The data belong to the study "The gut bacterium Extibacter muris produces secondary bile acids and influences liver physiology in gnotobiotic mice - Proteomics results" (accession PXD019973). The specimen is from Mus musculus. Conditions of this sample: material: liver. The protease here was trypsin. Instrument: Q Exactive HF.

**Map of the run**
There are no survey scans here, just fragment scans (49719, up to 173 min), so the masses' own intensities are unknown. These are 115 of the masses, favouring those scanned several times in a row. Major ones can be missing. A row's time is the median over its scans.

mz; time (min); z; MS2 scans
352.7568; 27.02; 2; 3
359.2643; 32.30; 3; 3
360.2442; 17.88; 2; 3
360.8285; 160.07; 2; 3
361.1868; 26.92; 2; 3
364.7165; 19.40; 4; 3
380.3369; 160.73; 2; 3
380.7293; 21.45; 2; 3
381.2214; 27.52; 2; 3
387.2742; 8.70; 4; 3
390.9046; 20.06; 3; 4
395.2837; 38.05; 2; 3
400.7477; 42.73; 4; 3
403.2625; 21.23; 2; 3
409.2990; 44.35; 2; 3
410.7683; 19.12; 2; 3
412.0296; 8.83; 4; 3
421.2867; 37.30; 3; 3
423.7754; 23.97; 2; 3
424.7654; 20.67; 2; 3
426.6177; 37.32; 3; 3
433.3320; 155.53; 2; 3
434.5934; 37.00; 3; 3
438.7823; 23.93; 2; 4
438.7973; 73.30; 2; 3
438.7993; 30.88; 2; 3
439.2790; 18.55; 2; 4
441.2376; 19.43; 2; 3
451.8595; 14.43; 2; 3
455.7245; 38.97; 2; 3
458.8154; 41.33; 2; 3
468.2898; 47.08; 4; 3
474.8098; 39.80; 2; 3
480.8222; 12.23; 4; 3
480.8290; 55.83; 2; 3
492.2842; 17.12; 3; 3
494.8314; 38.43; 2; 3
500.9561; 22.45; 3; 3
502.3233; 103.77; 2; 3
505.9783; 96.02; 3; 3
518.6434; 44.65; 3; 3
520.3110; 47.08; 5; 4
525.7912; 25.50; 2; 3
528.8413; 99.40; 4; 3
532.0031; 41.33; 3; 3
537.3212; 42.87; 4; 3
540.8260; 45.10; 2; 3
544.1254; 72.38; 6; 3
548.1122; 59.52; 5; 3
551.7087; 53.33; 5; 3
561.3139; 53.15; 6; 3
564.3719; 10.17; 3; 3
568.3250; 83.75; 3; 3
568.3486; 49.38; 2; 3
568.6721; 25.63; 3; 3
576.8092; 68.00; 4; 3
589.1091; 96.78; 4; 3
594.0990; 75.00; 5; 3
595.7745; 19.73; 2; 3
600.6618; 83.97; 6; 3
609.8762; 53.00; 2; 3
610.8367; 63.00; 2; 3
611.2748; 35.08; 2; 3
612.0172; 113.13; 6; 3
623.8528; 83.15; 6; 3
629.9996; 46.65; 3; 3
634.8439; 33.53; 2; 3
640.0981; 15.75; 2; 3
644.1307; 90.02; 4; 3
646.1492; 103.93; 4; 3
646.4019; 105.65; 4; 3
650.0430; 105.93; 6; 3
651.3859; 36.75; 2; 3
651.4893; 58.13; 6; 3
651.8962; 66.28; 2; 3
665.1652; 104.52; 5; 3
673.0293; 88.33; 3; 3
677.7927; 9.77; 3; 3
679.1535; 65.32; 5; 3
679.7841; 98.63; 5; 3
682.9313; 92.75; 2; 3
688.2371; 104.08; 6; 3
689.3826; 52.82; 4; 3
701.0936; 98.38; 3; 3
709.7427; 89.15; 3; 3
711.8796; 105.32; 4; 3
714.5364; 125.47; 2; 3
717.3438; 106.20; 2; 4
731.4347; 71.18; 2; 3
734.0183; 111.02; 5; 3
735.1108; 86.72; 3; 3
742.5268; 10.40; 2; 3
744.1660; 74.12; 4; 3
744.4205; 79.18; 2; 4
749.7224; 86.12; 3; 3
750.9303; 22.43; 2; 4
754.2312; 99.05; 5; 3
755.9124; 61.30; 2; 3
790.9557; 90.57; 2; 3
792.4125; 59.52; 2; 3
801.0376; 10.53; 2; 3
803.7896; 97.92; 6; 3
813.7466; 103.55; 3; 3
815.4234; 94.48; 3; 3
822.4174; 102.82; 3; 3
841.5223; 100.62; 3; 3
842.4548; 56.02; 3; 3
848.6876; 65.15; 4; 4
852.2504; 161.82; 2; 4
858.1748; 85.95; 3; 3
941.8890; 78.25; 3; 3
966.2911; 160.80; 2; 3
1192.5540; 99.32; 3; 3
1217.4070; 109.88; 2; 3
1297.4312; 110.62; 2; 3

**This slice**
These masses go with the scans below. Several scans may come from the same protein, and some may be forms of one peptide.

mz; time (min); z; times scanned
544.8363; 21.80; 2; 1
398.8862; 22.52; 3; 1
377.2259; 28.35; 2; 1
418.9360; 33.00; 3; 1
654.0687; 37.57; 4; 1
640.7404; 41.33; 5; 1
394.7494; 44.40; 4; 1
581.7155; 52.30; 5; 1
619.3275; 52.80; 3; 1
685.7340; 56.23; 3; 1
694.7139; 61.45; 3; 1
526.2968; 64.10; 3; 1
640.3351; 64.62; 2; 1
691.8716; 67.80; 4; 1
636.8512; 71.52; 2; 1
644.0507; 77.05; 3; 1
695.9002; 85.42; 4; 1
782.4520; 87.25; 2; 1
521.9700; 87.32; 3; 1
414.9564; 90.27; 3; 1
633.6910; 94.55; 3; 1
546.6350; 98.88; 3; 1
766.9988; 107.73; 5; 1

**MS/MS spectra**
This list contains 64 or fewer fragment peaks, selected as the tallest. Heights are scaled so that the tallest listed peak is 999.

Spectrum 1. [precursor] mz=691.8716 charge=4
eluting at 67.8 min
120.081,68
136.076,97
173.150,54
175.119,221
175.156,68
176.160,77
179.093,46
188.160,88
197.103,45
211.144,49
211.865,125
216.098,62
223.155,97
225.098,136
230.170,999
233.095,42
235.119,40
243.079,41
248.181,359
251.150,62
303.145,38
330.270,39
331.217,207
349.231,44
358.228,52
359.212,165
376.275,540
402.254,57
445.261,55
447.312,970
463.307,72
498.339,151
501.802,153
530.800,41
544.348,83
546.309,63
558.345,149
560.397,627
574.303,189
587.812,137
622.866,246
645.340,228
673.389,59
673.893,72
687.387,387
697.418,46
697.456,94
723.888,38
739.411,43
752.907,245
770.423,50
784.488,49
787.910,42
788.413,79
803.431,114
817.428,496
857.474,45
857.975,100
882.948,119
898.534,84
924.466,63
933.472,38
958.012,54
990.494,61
Shortlist:
1. (tmt)-TAQDK(tmt)IEEMEMTNSHLAK(tmt) via the M+1 peak (confidence 0.99)
Protein: Leucine-rich repeat flightless-interacting protein 2 (Lrrfip2, Q91WK0)
Interpreted peaks:
230.17  whole tag
447.31  y2
560.40  y3
376.28  y1
817.43  b10^2
687.39  b8^2
622.87  b7^2
752.91  b9^2
645.34  b4
331.22  b1
501.80  b5^2
558.35  b6^2
225.10  SH internal
882.95  b11^2
223.16  HL-CO internal
697.46  y4
898.53  y6
924.47  b12-H2O^2
251.15  HL internal
216.10  TN internal
990.49  b13^2
402.25  b2
784.49  y5
197.10  SH-CO internal
349.23  y4^2
233.10  MT internal
933.47  b12^2

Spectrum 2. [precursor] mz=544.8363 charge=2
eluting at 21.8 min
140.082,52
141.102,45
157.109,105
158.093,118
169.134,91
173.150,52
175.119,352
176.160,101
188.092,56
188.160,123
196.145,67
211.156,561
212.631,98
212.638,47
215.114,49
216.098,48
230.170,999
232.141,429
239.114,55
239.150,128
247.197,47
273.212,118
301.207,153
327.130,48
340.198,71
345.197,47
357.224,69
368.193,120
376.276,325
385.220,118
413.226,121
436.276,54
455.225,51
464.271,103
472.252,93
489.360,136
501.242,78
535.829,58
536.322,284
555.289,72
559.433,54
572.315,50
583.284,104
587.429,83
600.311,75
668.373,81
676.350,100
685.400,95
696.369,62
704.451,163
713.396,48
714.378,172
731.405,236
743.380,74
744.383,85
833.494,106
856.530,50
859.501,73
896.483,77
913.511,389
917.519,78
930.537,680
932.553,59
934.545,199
Shortlist:
1. RVESQLK(tmt) (confidence 0.99)
Protein: Aspartate aminotransferase, mitochondrial (Got2, P05202)
Interpreted peaks:
230.17  whole tag
376.28  y1
536.32  prec-NH3^2
704.45  y4
489.36  y2
239.15  b2-NH3
368.19  b3-NH3
385.22  b3
833.49  y5
583.28  b5-NH3
685.40  a6
472.25  b4
600.31  b5
357.22  a3
696.37  b6-NH3
535.83  prec-H2O^2
455.23  b4-NH3
572.32  a5
713.40  b6

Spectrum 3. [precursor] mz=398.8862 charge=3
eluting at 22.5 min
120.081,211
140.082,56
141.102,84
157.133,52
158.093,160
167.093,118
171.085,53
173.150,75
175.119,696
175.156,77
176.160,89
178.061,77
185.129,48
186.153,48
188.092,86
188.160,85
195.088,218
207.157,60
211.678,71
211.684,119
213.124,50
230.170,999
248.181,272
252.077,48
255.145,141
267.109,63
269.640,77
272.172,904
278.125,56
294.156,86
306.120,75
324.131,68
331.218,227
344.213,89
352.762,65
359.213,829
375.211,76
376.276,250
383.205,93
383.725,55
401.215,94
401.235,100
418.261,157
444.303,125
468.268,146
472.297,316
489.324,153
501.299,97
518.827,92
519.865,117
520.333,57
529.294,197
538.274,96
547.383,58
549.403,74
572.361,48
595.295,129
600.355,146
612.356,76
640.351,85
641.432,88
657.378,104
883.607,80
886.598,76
Shortlist:
1. (tmt)-EIQGHEPR (confidence 0.99)
Protein: Spectrin beta chain (Sptbn2, Q68FG2)
Interpreted peaks:
230.17  whole tag
272.17  y2
359.21  b1
175.12  y1
472.30  b2
331.22  a1
195.09  GH internal
158.09  y1-NH3
600.36  b3
255.15  y2-NH3
595.30  y5
444.30  a2
167.09  GH-CO internal
657.38  b4
538.27  y4
401.22  y3
383.21  y3-H2O
640.35  b4-NH3
269.64  y4^2
306.12  GHE-H2O internal
324.13  GHE internal
267.11  HE internal
572.36  a3

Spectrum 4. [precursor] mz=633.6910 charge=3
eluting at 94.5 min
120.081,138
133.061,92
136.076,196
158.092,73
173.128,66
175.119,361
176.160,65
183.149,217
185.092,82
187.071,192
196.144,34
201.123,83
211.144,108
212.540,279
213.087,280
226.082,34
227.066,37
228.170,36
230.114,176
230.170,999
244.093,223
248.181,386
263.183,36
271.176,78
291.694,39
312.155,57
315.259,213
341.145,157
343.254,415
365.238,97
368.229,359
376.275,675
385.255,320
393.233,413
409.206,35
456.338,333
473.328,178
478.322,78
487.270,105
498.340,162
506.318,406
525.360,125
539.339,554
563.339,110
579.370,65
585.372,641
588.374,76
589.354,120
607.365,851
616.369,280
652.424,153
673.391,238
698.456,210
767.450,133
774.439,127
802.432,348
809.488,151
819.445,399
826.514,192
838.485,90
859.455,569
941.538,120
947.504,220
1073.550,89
Shortlist:
1. (tmt)-ILC(cam)GEGVDQLSLPLR (confidence 0.99)
Protein: 2-aminomuconic semialdehyde dehydrogenase (Aldh8a1, Q8BH00)
Interpreted peaks:
230.17  whole tag
585.37  y5
859.46  b6
343.25  b1
175.12  y1
368.23  y3-NH3
802.43  b5
456.34  b2
385.26  y3
616.37  b3
673.39  b4
244.09  GEG internal
315.26  a1
698.46  y6
826.51  y7
498.34  y4
809.49  y7-NH3
774.44  a5
941.54  y8
1073.55  b8
271.18  y2-NH3
588.37  a3
158.09  y1-NH3
226.08  GEG-H2O internal
Probably co-isolated: (tmt)-YITPDQLADLYK(tmt) [z=3] - y1 376.28, b2 506.32, y2 539.34, b3 607.37, y3 652.42, y4 767.45, b5 819.45, y5 838.49, b6 947.50

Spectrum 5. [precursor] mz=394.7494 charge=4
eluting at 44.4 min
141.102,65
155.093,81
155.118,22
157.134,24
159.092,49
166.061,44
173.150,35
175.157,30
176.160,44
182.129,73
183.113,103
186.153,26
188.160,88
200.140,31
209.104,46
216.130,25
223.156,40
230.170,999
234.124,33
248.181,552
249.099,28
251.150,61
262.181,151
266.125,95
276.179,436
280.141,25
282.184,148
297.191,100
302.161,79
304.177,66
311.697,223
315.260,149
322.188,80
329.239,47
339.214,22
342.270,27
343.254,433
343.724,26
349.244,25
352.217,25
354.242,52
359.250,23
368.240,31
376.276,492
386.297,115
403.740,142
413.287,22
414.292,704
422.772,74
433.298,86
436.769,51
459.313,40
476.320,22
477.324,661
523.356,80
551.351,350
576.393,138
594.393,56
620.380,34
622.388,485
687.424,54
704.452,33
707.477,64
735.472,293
Shortlist:
1. (tmt)-LAHAIHQVTK(tmt) (confidence 0.99)
Protein: Aspartate aminotransferase, mitochondrial (Got2, P05202)
Interpreted peaks:
230.17  whole tag
414.29  b2
477.32  y2
376.28  y1
622.39  b4
276.18  b3^2
343.25  b1
551.35  b3
735.47  b5
311.70  b4^2
315.26  a1
576.39  y3
386.30  a2
266.13  HQ internal
523.36  a3
322.19  HAI internal
707.48  a5
251.15  IH internal
594.39  a4
687.42  y4-NH3
436.77  b6^2
209.10  AH internal
223.16  IH-CO internal
459.31  y2-H2O
704.45  y4
368.24  b5^2
343.72  y4-H2O^2
280.14  AHA internal
359.25  y1-NH3

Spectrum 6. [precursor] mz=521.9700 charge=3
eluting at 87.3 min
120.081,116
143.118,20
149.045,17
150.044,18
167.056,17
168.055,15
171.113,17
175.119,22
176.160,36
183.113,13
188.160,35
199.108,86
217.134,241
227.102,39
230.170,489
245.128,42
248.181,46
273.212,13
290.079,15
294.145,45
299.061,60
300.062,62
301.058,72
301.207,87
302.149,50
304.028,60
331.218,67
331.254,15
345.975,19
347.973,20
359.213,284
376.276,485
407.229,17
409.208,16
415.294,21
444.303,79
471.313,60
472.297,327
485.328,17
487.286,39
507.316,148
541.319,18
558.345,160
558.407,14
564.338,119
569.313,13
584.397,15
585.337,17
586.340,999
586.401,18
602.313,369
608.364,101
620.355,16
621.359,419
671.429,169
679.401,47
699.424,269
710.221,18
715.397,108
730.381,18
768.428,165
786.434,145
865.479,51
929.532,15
Shortlist:
1. (tmt)-ELNLPFGGMK(tmt) (confidence 0.99)
Protein: 2-aminomuconic semialdehyde dehydrogenase (Aldh8a1, Q8BH00)
Interpreted peaks:
586.34  b3
230.17  whole tag
376.28  y1
621.36  y4
472.30  b2
359.21  b1
699.42  b4
217.13  PF-CO internal
671.43  a4
768.43  y5
558.35  a3
507.32  y2
564.34  y3
120.08  imm(F)
444.30  a2
331.22  a1
865.48  y6
302.15  PFG internal
245.13  PF internal
569.31  b3-NH3

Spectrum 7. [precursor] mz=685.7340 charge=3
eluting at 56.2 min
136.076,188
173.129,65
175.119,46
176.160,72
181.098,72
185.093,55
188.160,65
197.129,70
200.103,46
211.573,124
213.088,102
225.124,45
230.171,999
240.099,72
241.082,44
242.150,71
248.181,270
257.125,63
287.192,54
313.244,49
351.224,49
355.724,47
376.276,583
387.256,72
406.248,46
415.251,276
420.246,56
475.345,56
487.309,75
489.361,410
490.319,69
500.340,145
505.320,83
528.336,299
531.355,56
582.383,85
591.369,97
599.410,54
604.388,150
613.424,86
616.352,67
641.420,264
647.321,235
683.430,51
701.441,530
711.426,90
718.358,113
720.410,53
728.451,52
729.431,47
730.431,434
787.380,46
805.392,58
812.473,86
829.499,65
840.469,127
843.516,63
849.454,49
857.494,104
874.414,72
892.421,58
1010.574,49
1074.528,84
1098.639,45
Shortlist:
1. QLK(tmt)EELGAQQPDLK(tmt) (confidence 0.99)
Protein: Sepiapterin reductase (Spr, Q64105)
Interpreted peaks:
230.17  whole tag
376.28  y1
701.44  y4
489.36  y2
415.25  y5^2
604.39  y3
840.47  b13^2
857.49  b5
711.43  b4-NH3
812.47  y5-NH3
582.38  b3-NH3
242.15  b2
616.35  K(tmt)EE internal
829.50  y5
257.13  GAQ internal
420.25  b5-H2O^2
599.41  b3
728.45  b4
683.43  y4-H2O
1010.57  b7-NH3
351.22  y4^2
729.43  LK(tmt)EE internal
355.72  b4-H2O^2
406.25  y5-H2O^2
225.12  b2-NH3
1098.64  b8

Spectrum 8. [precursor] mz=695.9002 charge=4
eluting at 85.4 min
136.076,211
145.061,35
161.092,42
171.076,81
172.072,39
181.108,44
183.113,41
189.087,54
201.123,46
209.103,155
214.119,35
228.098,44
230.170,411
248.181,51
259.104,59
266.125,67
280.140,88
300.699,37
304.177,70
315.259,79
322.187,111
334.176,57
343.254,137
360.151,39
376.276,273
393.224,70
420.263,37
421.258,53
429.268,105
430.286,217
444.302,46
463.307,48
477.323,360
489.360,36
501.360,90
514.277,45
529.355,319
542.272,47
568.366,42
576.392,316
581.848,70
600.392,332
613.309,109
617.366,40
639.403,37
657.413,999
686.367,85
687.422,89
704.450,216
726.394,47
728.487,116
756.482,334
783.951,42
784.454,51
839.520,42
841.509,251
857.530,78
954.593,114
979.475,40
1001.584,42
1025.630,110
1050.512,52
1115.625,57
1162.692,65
Compared with scan 5, the neutral mass is about 1204.60 Da heavier. Recurring here: that scan's b1, y1, y2, y3 and y4.
Shortlist:
1. (tmt)-ISVAGVTSGNVGYLAHAIHQVTK(tmt) (confidence 0.99)
Protein: Aspartate aminotransferase, mitochondrial (Got2, P05202)
Interpreted peaks:
657.41  b5
230.17  whole tag
477.32  y2
756.48  b6
600.39  b4
529.36  b3
576.39  y3
376.28  y1
841.51  y5
430.29  b2
704.45  y4
136.08  imm(Y)
209.10  AH internal
343.25  b1
728.49  a6
954.59  y6
322.19  LAH internal
1025.63  y7
501.36  a3
687.42  y4-NH3
280.14  AHA internal
171.08  TS-H2O internal
315.26  a1
857.53  b7
393.22  LAHA internal
581.85  y8^2
266.13  HQ internal
1162.69  y8
259.10  SGN internal
334.18  GYL internal
1115.63  b10
189.09  TS internal
421.26  y5^2
784.45  y12^2 iso1
201.12  VT internal
181.11  AH-CO internal
839.52  b7-H2O
161.09  TS-CO internal
1001.58  b9
783.95  y12^2
183.11  VT-H2O internal
617.37  y9^2
172.07  GN internal
360.15  TSGN internal
639.40  b5-H2O
145.06  SG internal
214.12  NV internal

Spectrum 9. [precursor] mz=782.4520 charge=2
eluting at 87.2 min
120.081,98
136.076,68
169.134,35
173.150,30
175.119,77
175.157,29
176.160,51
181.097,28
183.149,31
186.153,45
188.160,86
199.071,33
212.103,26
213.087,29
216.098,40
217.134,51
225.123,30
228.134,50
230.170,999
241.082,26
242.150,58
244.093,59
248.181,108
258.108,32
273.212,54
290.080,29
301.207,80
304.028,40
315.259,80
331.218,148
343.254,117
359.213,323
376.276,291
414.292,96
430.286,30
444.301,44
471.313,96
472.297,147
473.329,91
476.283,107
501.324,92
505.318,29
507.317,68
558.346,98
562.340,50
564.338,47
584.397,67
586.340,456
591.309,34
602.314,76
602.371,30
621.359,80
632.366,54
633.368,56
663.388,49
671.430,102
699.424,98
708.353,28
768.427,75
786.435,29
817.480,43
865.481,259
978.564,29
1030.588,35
Same neutral mass as scan 6, at another charge and at about the same time. The peaks in common include that scan's b3, b4, y1, y2, y3, y4, y5 and y6.
Shortlist:
1. (tmt)-ELNLPFGGMK(tmt) (confidence 0.99)
Protein: 2-aminomuconic semialdehyde dehydrogenase (Aldh8a1, Q8BH00)
Interpreted peaks:
230.17  whole tag
586.34  b3
359.21  b1
376.28  y1
865.48  y6
331.22  a1
472.30  b2
671.43  a4
699.42  b4
120.08  imm(F)
558.35  a3
621.36  y4
768.43  y5
507.32  y2
564.34  y3
444.30  a2
978.56  y7

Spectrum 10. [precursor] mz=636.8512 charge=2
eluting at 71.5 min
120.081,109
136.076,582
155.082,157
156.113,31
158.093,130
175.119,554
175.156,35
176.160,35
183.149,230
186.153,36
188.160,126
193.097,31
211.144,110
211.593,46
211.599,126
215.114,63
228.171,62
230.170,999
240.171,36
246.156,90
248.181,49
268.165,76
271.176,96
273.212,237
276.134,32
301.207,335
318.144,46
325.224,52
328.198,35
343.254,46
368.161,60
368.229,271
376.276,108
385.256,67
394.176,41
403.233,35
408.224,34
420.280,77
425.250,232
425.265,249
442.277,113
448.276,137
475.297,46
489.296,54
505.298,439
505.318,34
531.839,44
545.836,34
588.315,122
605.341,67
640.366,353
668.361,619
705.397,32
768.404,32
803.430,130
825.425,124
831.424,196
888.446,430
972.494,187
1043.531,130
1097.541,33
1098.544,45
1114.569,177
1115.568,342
Shortlist:
1. (tmt)-AFGYYGPLR (confidence 0.99)
Protein: Serine/arginine-rich splicing factor 3 (Srsf3, P84104)
Interpreted peaks:
230.17  whole tag
668.36  b4
136.08  imm(Y)
175.12  y1
505.30  b3
888.45  b6
640.37  a4
301.21  b1
368.23  y3-NH3
273.21  a1
425.25  y4-NH3
183.15  PL-CO internal
831.42  b5
972.49  y8
155.08  GP internal
448.28  b2
158.09  y1-NH3
803.43  a5
825.43  y7
588.32  y5-NH3
442.28  y4
211.14  PL internal
120.08  imm(F)
271.18  y2-NH3
420.28  a2
268.17  GPL internal
605.34  y5
385.26  y3
368.16  FGY internal
318.14  YGP internal
768.40  y6

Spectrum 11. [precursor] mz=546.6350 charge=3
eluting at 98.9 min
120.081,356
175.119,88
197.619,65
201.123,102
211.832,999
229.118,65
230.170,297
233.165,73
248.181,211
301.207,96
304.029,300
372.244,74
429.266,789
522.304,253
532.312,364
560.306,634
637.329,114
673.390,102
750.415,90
Shortlist:
1. (tmt)-AAGMLSQLDLFSR (confidence 0.99)
Protein: Immunoglobulin-binding protein 1 (Igbp1, Q61249)
Interpreted peaks:
429.27  b3
560.31  b4
532.31  a4
120.08  imm(F)
230.17  whole tag
522.30  y4
637.33  y5
673.39  b5
201.12  LS internal
301.21  b1
750.42  y6
175.12  y1
372.24  b2
229.12  LD internal

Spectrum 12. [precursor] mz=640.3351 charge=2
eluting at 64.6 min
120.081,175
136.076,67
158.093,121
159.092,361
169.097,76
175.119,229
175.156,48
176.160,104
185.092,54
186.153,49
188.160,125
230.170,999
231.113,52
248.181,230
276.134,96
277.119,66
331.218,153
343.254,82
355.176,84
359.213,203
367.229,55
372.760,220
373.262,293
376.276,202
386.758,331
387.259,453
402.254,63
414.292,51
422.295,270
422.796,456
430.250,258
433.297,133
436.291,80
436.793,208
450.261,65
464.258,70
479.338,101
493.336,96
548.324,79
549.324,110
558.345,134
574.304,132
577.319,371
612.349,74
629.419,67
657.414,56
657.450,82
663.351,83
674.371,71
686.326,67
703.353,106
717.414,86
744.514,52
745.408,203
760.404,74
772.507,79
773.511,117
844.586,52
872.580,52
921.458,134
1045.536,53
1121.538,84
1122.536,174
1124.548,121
Shortlist:
1. (tmt)-EAFPAWSSR (confidence 0.99)
Protein: 2-aminomuconic semialdehyde dehydrogenase (Aldh8a1, Q8BH00)
Interpreted peaks:
230.17  whole tag
577.32  b3
159.09  imm(W)
430.25  b2
175.12  y1
745.41  b5
359.21  b1
120.08  imm(F)
331.22  a1
921.46  y8
158.09  y1-NH3
549.32  a3
703.35  y6
717.41  a5
355.18  PAW internal
674.37  b4
686.33  y6-NH3
402.25  a2

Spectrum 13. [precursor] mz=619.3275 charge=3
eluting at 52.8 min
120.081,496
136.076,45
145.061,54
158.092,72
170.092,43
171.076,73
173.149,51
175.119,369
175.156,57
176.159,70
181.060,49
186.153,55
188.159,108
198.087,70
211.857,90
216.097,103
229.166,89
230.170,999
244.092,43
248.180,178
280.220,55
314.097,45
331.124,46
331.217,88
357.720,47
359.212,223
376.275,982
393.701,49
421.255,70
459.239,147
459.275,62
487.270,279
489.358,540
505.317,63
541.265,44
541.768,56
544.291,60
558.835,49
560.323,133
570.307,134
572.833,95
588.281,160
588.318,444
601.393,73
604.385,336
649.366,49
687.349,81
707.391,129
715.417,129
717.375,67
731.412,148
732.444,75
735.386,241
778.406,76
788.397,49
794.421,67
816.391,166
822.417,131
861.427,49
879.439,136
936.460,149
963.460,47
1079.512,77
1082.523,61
Shortlist:
1. (tmt)-EQTFSGGTSQDIK(tmt) (confidence 0.90)
Protein: Thyroid hormone receptor-associated protein 3 (Thrap3, Q569Z6)
Interpreted peaks:
230.17  whole tag
376.28  y1
489.36  y2
120.08  imm(F)
588.32  b3
604.39  y3
487.27  b2
735.39  b4
359.21  b1
936.46  b7
879.44  b6
570.31  b3-H2O
560.32  a3
822.42  b5
715.42  y4-NH3
707.39  a4
216.10  SQ internal
331.22  a1
732.44  y4
198.09  SQ-H2O internal
717.38  b4-H2O
794.42  a5
459.28  a2
145.06  SG internal
861.43  b6-H2O
357.72  y4-H2O^2
331.12  SQD internal
244.09  QD internal

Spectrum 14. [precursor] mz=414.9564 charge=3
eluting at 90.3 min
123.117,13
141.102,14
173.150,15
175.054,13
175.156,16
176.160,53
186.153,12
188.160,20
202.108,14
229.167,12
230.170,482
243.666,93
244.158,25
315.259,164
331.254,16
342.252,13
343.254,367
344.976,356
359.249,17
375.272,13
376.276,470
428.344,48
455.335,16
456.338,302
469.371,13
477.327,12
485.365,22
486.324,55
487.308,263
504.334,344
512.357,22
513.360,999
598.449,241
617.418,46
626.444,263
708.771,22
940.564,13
Shortlist:
1. (tmt)-LLGLLQK(tmt) (confidence 0.99)
Protein: Sepiapterin reductase (Spr, Q64105)
Interpreted peaks:
513.36  b3
230.17  whole tag
376.28  y1
343.25  b1
504.33  y2
456.34  b2
487.31  y2-NH3
626.44  b4
598.45  a4
315.26  a1
486.32  y2-H2O
428.34  a2
617.42  y3
244.16  y2-NH3^2
485.37  a3
359.25  y1-NH3

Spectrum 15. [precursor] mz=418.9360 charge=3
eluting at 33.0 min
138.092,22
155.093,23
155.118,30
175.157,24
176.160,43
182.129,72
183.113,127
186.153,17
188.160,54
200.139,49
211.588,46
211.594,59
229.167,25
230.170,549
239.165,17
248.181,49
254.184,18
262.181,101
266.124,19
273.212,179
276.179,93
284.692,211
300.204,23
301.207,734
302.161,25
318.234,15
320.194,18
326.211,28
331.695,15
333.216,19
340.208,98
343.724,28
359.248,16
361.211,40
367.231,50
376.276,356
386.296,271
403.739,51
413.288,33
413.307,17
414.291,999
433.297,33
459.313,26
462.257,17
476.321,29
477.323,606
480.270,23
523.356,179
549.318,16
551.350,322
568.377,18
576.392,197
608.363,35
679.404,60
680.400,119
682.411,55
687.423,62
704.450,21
Against scan 5, the neutral mass is about 321.18 Da lighter. Recurring here: that scan's y1, y2, y3 and y4. Moved by the same mass, divided by the ion's charge: scan 5's b4 to 301.21 (b1 here), b5 to 414.29 (b2 here), b6^2 to 276.18 (b3^2 here).
Shortlist:
1. (tmt)-AIHQVTK(tmt) (confidence 0.99)
Protein: Aspartate aminotransferase, mitochondrial (Got2, P05202)
Interpreted peaks:
414.29  b2
301.21  b1
477.32  y2
230.17  whole tag
376.28  y1
551.35  b3
386.30  a2
576.39  y3
273.21  a1
523.36  a3
340.21  b4^2
276.18  b3^2
687.42  y4-NH3
679.40  b4
343.72  y4-H2O^2
459.31  y2-H2O
704.45  y4
266.12  HQ internal
239.17  y2^2
359.25  y1-NH3
331.70  b4-NH3^2

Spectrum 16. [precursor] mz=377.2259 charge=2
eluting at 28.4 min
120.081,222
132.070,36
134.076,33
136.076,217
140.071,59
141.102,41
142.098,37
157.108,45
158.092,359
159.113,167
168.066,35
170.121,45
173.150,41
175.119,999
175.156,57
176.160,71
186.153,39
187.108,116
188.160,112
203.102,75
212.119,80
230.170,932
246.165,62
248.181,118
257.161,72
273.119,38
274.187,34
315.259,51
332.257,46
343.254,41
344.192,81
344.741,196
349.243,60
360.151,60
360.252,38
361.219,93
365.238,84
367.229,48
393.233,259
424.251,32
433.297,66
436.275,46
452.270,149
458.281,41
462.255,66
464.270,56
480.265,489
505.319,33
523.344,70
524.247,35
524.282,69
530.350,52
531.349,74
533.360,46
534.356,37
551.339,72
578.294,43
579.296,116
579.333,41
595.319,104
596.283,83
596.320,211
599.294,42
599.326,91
Shortlist: none found

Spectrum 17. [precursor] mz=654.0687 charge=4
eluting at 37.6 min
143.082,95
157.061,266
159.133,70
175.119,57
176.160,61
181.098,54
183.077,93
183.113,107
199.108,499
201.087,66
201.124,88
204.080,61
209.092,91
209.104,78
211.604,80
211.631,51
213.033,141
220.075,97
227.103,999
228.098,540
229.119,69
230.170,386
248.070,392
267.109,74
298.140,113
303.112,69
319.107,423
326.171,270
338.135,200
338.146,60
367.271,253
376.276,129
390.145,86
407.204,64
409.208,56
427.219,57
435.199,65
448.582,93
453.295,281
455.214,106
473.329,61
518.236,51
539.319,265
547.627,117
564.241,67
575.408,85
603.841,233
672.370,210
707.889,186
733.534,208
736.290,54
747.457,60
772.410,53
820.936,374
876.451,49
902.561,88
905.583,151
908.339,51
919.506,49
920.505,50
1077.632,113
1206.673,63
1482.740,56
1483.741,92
Shortlist:
1. SC(cam)AAEPEVEPEAHEGDGDK(tmt)K(tmt) (confidence 0.99)
Protein: Hepatoma-derived growth factor (Hdgf, P51859)
Interpreted peaks:
319.11  b3
248.07  b2
230.17  whole tag
820.94  y11^2
453.30  y4^2
326.17  PEV internal
539.32  y6^2
367.27  y2^2
603.84  y7^2
672.37  y8^2
733.53  y2
707.89  y9^2
905.58  y4
376.28  y1
547.63  y11^3
1077.63  y6
298.14  AEP internal
455.21  EPEV internal
220.08  a2
448.58  y8^3
390.15  b4
303.11  C(cam)AA internal
564.24  PEAHE internal
435.20  PEAH internal
1206.67  y7
338.15  EAH internal
772.41  y10^2
876.45  y12-H2O^2

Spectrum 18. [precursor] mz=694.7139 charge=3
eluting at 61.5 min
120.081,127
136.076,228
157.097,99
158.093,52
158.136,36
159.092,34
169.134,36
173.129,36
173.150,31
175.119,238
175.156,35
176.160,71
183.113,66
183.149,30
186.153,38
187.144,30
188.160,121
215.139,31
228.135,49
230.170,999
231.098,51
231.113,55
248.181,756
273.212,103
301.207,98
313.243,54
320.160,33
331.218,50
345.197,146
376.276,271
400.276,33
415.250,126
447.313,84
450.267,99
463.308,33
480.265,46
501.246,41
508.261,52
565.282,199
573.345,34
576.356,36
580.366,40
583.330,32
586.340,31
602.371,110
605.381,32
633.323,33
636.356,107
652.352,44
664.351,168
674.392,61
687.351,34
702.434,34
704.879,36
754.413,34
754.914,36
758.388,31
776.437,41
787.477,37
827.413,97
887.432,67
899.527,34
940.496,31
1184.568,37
Shortlist:
1. VGAFTVVC(cam)K(tmt)DAEEAK(tmt) (confidence 0.90)
Protein: Aspartate aminotransferase, mitochondrial (Got2, P05202)
Interpreted peaks:
230.17  whole tag
376.28  y1
120.08  imm(F)
157.10  b2
447.31  y2
674.39  b7
228.14  b3
776.44  y5
754.91  y9^2 iso1
704.88  y8^2
576.36  y3
754.41  y9^2

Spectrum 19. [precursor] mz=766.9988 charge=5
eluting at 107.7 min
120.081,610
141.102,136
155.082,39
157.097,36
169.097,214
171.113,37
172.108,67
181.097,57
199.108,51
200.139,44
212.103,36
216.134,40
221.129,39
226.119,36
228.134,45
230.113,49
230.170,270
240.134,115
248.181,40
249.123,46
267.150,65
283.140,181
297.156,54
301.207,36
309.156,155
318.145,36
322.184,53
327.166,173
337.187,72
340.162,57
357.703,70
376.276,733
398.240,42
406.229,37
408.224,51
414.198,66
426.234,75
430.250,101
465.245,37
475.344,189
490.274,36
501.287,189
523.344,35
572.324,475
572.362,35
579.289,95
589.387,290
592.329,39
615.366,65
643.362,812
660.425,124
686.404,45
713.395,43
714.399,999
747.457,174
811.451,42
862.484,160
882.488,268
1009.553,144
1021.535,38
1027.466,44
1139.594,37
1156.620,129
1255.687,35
Shortlist: unknown

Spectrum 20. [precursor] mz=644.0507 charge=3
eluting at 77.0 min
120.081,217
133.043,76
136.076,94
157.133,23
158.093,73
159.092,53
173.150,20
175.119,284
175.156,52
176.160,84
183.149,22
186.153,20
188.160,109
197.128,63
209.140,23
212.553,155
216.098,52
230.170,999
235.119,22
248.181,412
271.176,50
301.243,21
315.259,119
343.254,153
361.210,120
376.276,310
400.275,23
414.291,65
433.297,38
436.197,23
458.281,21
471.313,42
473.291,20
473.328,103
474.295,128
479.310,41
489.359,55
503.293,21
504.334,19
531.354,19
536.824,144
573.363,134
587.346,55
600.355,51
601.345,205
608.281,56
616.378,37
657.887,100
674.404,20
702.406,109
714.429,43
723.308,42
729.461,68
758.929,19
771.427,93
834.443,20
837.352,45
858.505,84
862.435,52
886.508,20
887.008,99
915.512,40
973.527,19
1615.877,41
Shortlist:
1. (tmt)-LAGEK(tmt)DELLSQIR (confidence 0.99)
Protein: Leucine-rich repeat flightless-interacting protein 2 (Lrrfip2, Q91WK0)
Interpreted peaks:
230.17  whole tag
175.12  y1
601.35  b7^2
343.25  b1
536.82  b6^2
315.26  a1
657.89  b8^2
858.51  y7
158.09  y1-NH3
729.46  y6
414.29  b2
600.36  b4
271.18  y2-NH3
714.43  b9^2
471.31  b3
479.31  b5^2
616.38  y5
503.29  y4
973.53  y8
758.93  y11^2

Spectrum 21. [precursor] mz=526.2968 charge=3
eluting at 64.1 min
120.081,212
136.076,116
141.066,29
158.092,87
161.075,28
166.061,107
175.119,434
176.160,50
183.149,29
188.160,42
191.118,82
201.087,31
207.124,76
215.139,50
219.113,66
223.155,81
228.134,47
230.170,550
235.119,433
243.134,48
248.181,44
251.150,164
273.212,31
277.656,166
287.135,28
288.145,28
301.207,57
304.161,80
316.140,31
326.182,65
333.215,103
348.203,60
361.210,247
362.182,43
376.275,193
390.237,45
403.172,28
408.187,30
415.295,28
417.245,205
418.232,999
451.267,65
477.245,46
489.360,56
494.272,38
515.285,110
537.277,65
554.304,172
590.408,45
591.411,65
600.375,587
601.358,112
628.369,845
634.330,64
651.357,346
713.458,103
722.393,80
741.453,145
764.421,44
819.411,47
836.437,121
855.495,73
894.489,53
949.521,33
Shortlist:
1. (tmt)-MGPLINAPHLER (confidence 0.99)
Protein: 4-trimethylaminobutyraldehyde dehydrogenase (Aldh9a1, Q9JLJ2)
Interpreted peaks:
418.23  b2
628.37  b4
600.38  a4
230.17  whole tag
175.12  y1
235.12  PH internal
651.36  y5
361.21  b1
417.25  y3
554.30  y4
277.66  y4^2
251.15  HL internal
741.45  b5
836.44  y7
515.29  b3
333.22  a1
713.46  a5
158.09  y1-NH3
223.16  HL-CO internal
722.39  y6
304.16  y2
207.12  PH-CO internal
855.50  b6
537.28  y4-NH3
326.18  y5^2
634.33  y5-NH3
348.20  PHL internal
215.14  LE-CO internal
243.13  LE internal
228.13  IN internal
819.41  y7-NH3
477.25  PHLE internal
390.24  a2
949.52  y8
287.14  y2-NH3

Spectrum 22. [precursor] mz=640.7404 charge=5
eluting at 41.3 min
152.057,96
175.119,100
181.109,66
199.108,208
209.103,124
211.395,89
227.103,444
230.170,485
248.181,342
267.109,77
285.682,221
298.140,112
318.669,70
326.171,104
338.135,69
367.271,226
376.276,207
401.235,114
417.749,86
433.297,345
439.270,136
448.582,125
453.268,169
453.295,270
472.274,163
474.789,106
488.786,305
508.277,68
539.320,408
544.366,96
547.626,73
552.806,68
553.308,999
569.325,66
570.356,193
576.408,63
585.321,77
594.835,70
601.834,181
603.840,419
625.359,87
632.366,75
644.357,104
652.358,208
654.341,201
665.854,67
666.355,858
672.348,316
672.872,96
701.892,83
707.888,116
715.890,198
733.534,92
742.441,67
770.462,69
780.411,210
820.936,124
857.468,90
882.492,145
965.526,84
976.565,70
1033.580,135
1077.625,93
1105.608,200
Compared with scan 17, the neutral mass is about 586.42 Da heavier. Shared peaks include scan 17's y4^2, y6, y6^2, y7^2, y8^3, y9^2, y11^2 and y11^3. Shifted by that mass: that scan's b4 to 976.57 (b5 here).
Shortlist:
1. (tmt)-K(tmt)SC(cam)AAEPEVEPEAHEGDGDK(tmt)K(tmt) (confidence 0.99)
Protein: Hepatoma-derived growth factor (Hdgf, P51859)
Interpreted peaks:
553.31  b6^2
666.36  b8^2
230.17  whole tag
227.10  EP internal
603.84  y7^2
539.32  y6^2
488.79  b5^2
453.30  y4^2
367.27  y2^2
780.41  b10^2
199.11  EP-CO internal
376.28  y1
1105.61  b6
715.89  b9^2
601.83  b7^2
453.27  b4^2
448.58  y8^3
820.94  y11^2
209.10  AH internal
707.89  y9^2
298.14  AEP internal
326.17  PEV internal
1077.63  y6
733.53  y2
417.75  b3^2
267.11  HE internal
547.63  y11^3
976.57  b5
594.84  y7-H2O^2
181.11  AH-CO internal

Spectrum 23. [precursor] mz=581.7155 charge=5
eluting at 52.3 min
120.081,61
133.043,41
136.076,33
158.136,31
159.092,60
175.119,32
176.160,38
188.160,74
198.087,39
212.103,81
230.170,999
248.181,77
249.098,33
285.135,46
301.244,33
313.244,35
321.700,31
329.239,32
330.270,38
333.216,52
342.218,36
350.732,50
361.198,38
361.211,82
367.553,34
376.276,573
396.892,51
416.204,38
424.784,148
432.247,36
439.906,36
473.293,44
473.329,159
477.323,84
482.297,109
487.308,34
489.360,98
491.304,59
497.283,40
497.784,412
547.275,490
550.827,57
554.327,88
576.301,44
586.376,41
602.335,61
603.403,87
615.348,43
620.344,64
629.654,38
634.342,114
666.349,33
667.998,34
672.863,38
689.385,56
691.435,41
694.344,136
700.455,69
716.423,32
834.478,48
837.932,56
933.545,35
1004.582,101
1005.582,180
Shortlist:
1. (tmt)-MADFHK(tmt)EELDEHDK(tmt)DK(tmt) via the M+1 peak (confidence 0.99)
Protein: Thyroid hormone receptor-associated protein 3 (Thrap3, Q569Z6)
Interpreted peaks:
230.17  whole tag
376.28  y1
547.28  b3
424.78  y3^2
694.34  b4
482.30  y4^2
361.21  b1
120.08  imm(F)
491.30  y2
550.83  y5^2
837.93  b10^2
333.22  a1
396.89  b6^3
473.29  y2-H2O
615.35  y6^2
672.86  y7^2
416.20  b5^2
432.25  b2
439.91  b7^3
367.55  y5^3
666.35  a4

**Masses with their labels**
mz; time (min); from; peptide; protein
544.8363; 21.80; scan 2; RVESQLK(tmt); Got2
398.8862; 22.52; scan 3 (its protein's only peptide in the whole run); (tmt)-EIQGHEPR; Sptbn2 (rests on one peptide)
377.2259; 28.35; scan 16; unknown; -
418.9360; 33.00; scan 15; (tmt)-AIHQVTK(tmt); Got2
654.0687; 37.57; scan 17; SC(cam)AAEPEVEPEAHEGDGDK(tmt)K(tmt); Hdgf
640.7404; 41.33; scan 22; (tmt)-K(tmt)SC(cam)AAEPEVEPEAHEGDGDK(tmt)K(tmt); Hdgf
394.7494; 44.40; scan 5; (tmt)-LAHAIHQVTK(tmt); Got2
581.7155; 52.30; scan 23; (tmt)-MADFHK(tmt)EELDEHDK(tmt)DK(tmt) via the M+1 peak; Thrap3
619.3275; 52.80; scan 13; (tmt)-EQTFSGGTSQDIK(tmt); Thrap3
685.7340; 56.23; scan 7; QLK(tmt)EELGAQQPDLK(tmt); Spr
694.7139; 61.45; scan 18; VGAFTVVC(cam)K(tmt)DAEEAK(tmt); Got2
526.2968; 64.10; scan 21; (tmt)-MGPLINAPHLER; Aldh9a1
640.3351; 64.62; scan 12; (tmt)-EAFPAWSSR; Aldh8a1
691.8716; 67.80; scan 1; (tmt)-TAQDK(tmt)IEEMEMTNSHLAK(tmt) via the M+1 peak; Lrrfip2
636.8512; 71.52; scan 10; (tmt)-AFGYYGPLR; Srsf3
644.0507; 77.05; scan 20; (tmt)-LAGEK(tmt)DELLSQIR; Lrrfip2
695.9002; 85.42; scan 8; (tmt)-ISVAGVTSGNVGYLAHAIHQVTK(tmt); Got2
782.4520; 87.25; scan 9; (tmt)-ELNLPFGGMK(tmt); Aldh8a1
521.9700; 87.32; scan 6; (tmt)-ELNLPFGGMK(tmt); Aldh8a1
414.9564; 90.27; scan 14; (tmt)-LLGLLQK(tmt); Spr
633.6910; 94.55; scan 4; (tmt)-ILC(cam)GEGVDQLSLPLR; Aldh8a1
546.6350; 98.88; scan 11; (tmt)-AAGMLSQLDLFSR; Igbp1
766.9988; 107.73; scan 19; unknown; -

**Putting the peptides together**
- Scans 1 and 20: 2 peptides of Leucine-rich repeat flightless-interacting protein 2 (Lrrfip2, Q91WK0). These scans cover residues 267-279 and 382-399 of its 415 residues.
- Scans 2, 5, 8, 15 and 18: 5 peptides of Aspartate aminotransferase, mitochondrial (Got2, P05202). These scans cover residues 288-309 and 408-430 of its 430 residues.
- Scans 4, 6, 9 and 12: 3 peptides of 2-aminomuconic semialdehyde dehydrogenase (Aldh8a1, Q8BH00). These scans cover residues 56-64, 352-366 and 452-461 of its 487 residues.
- Scans 7 and 14: 2 peptides of Sepiapterin reductase (Spr, Q64105). These scans cover residues 50-63 and 242-248 of its 261 residues.
- Scans 13 and 23: 2 peptides of Thyroid hormone receptor-associated protein 3 (Thrap3, Q569Z6). These scans cover residues 203-215 and 419-434 of its 951 residues.
- Scans 17 and 22: 2 peptides of Hepatoma-derived growth factor (Hdgf, P51859). These scans cover residues 106-126 of its 237 residues.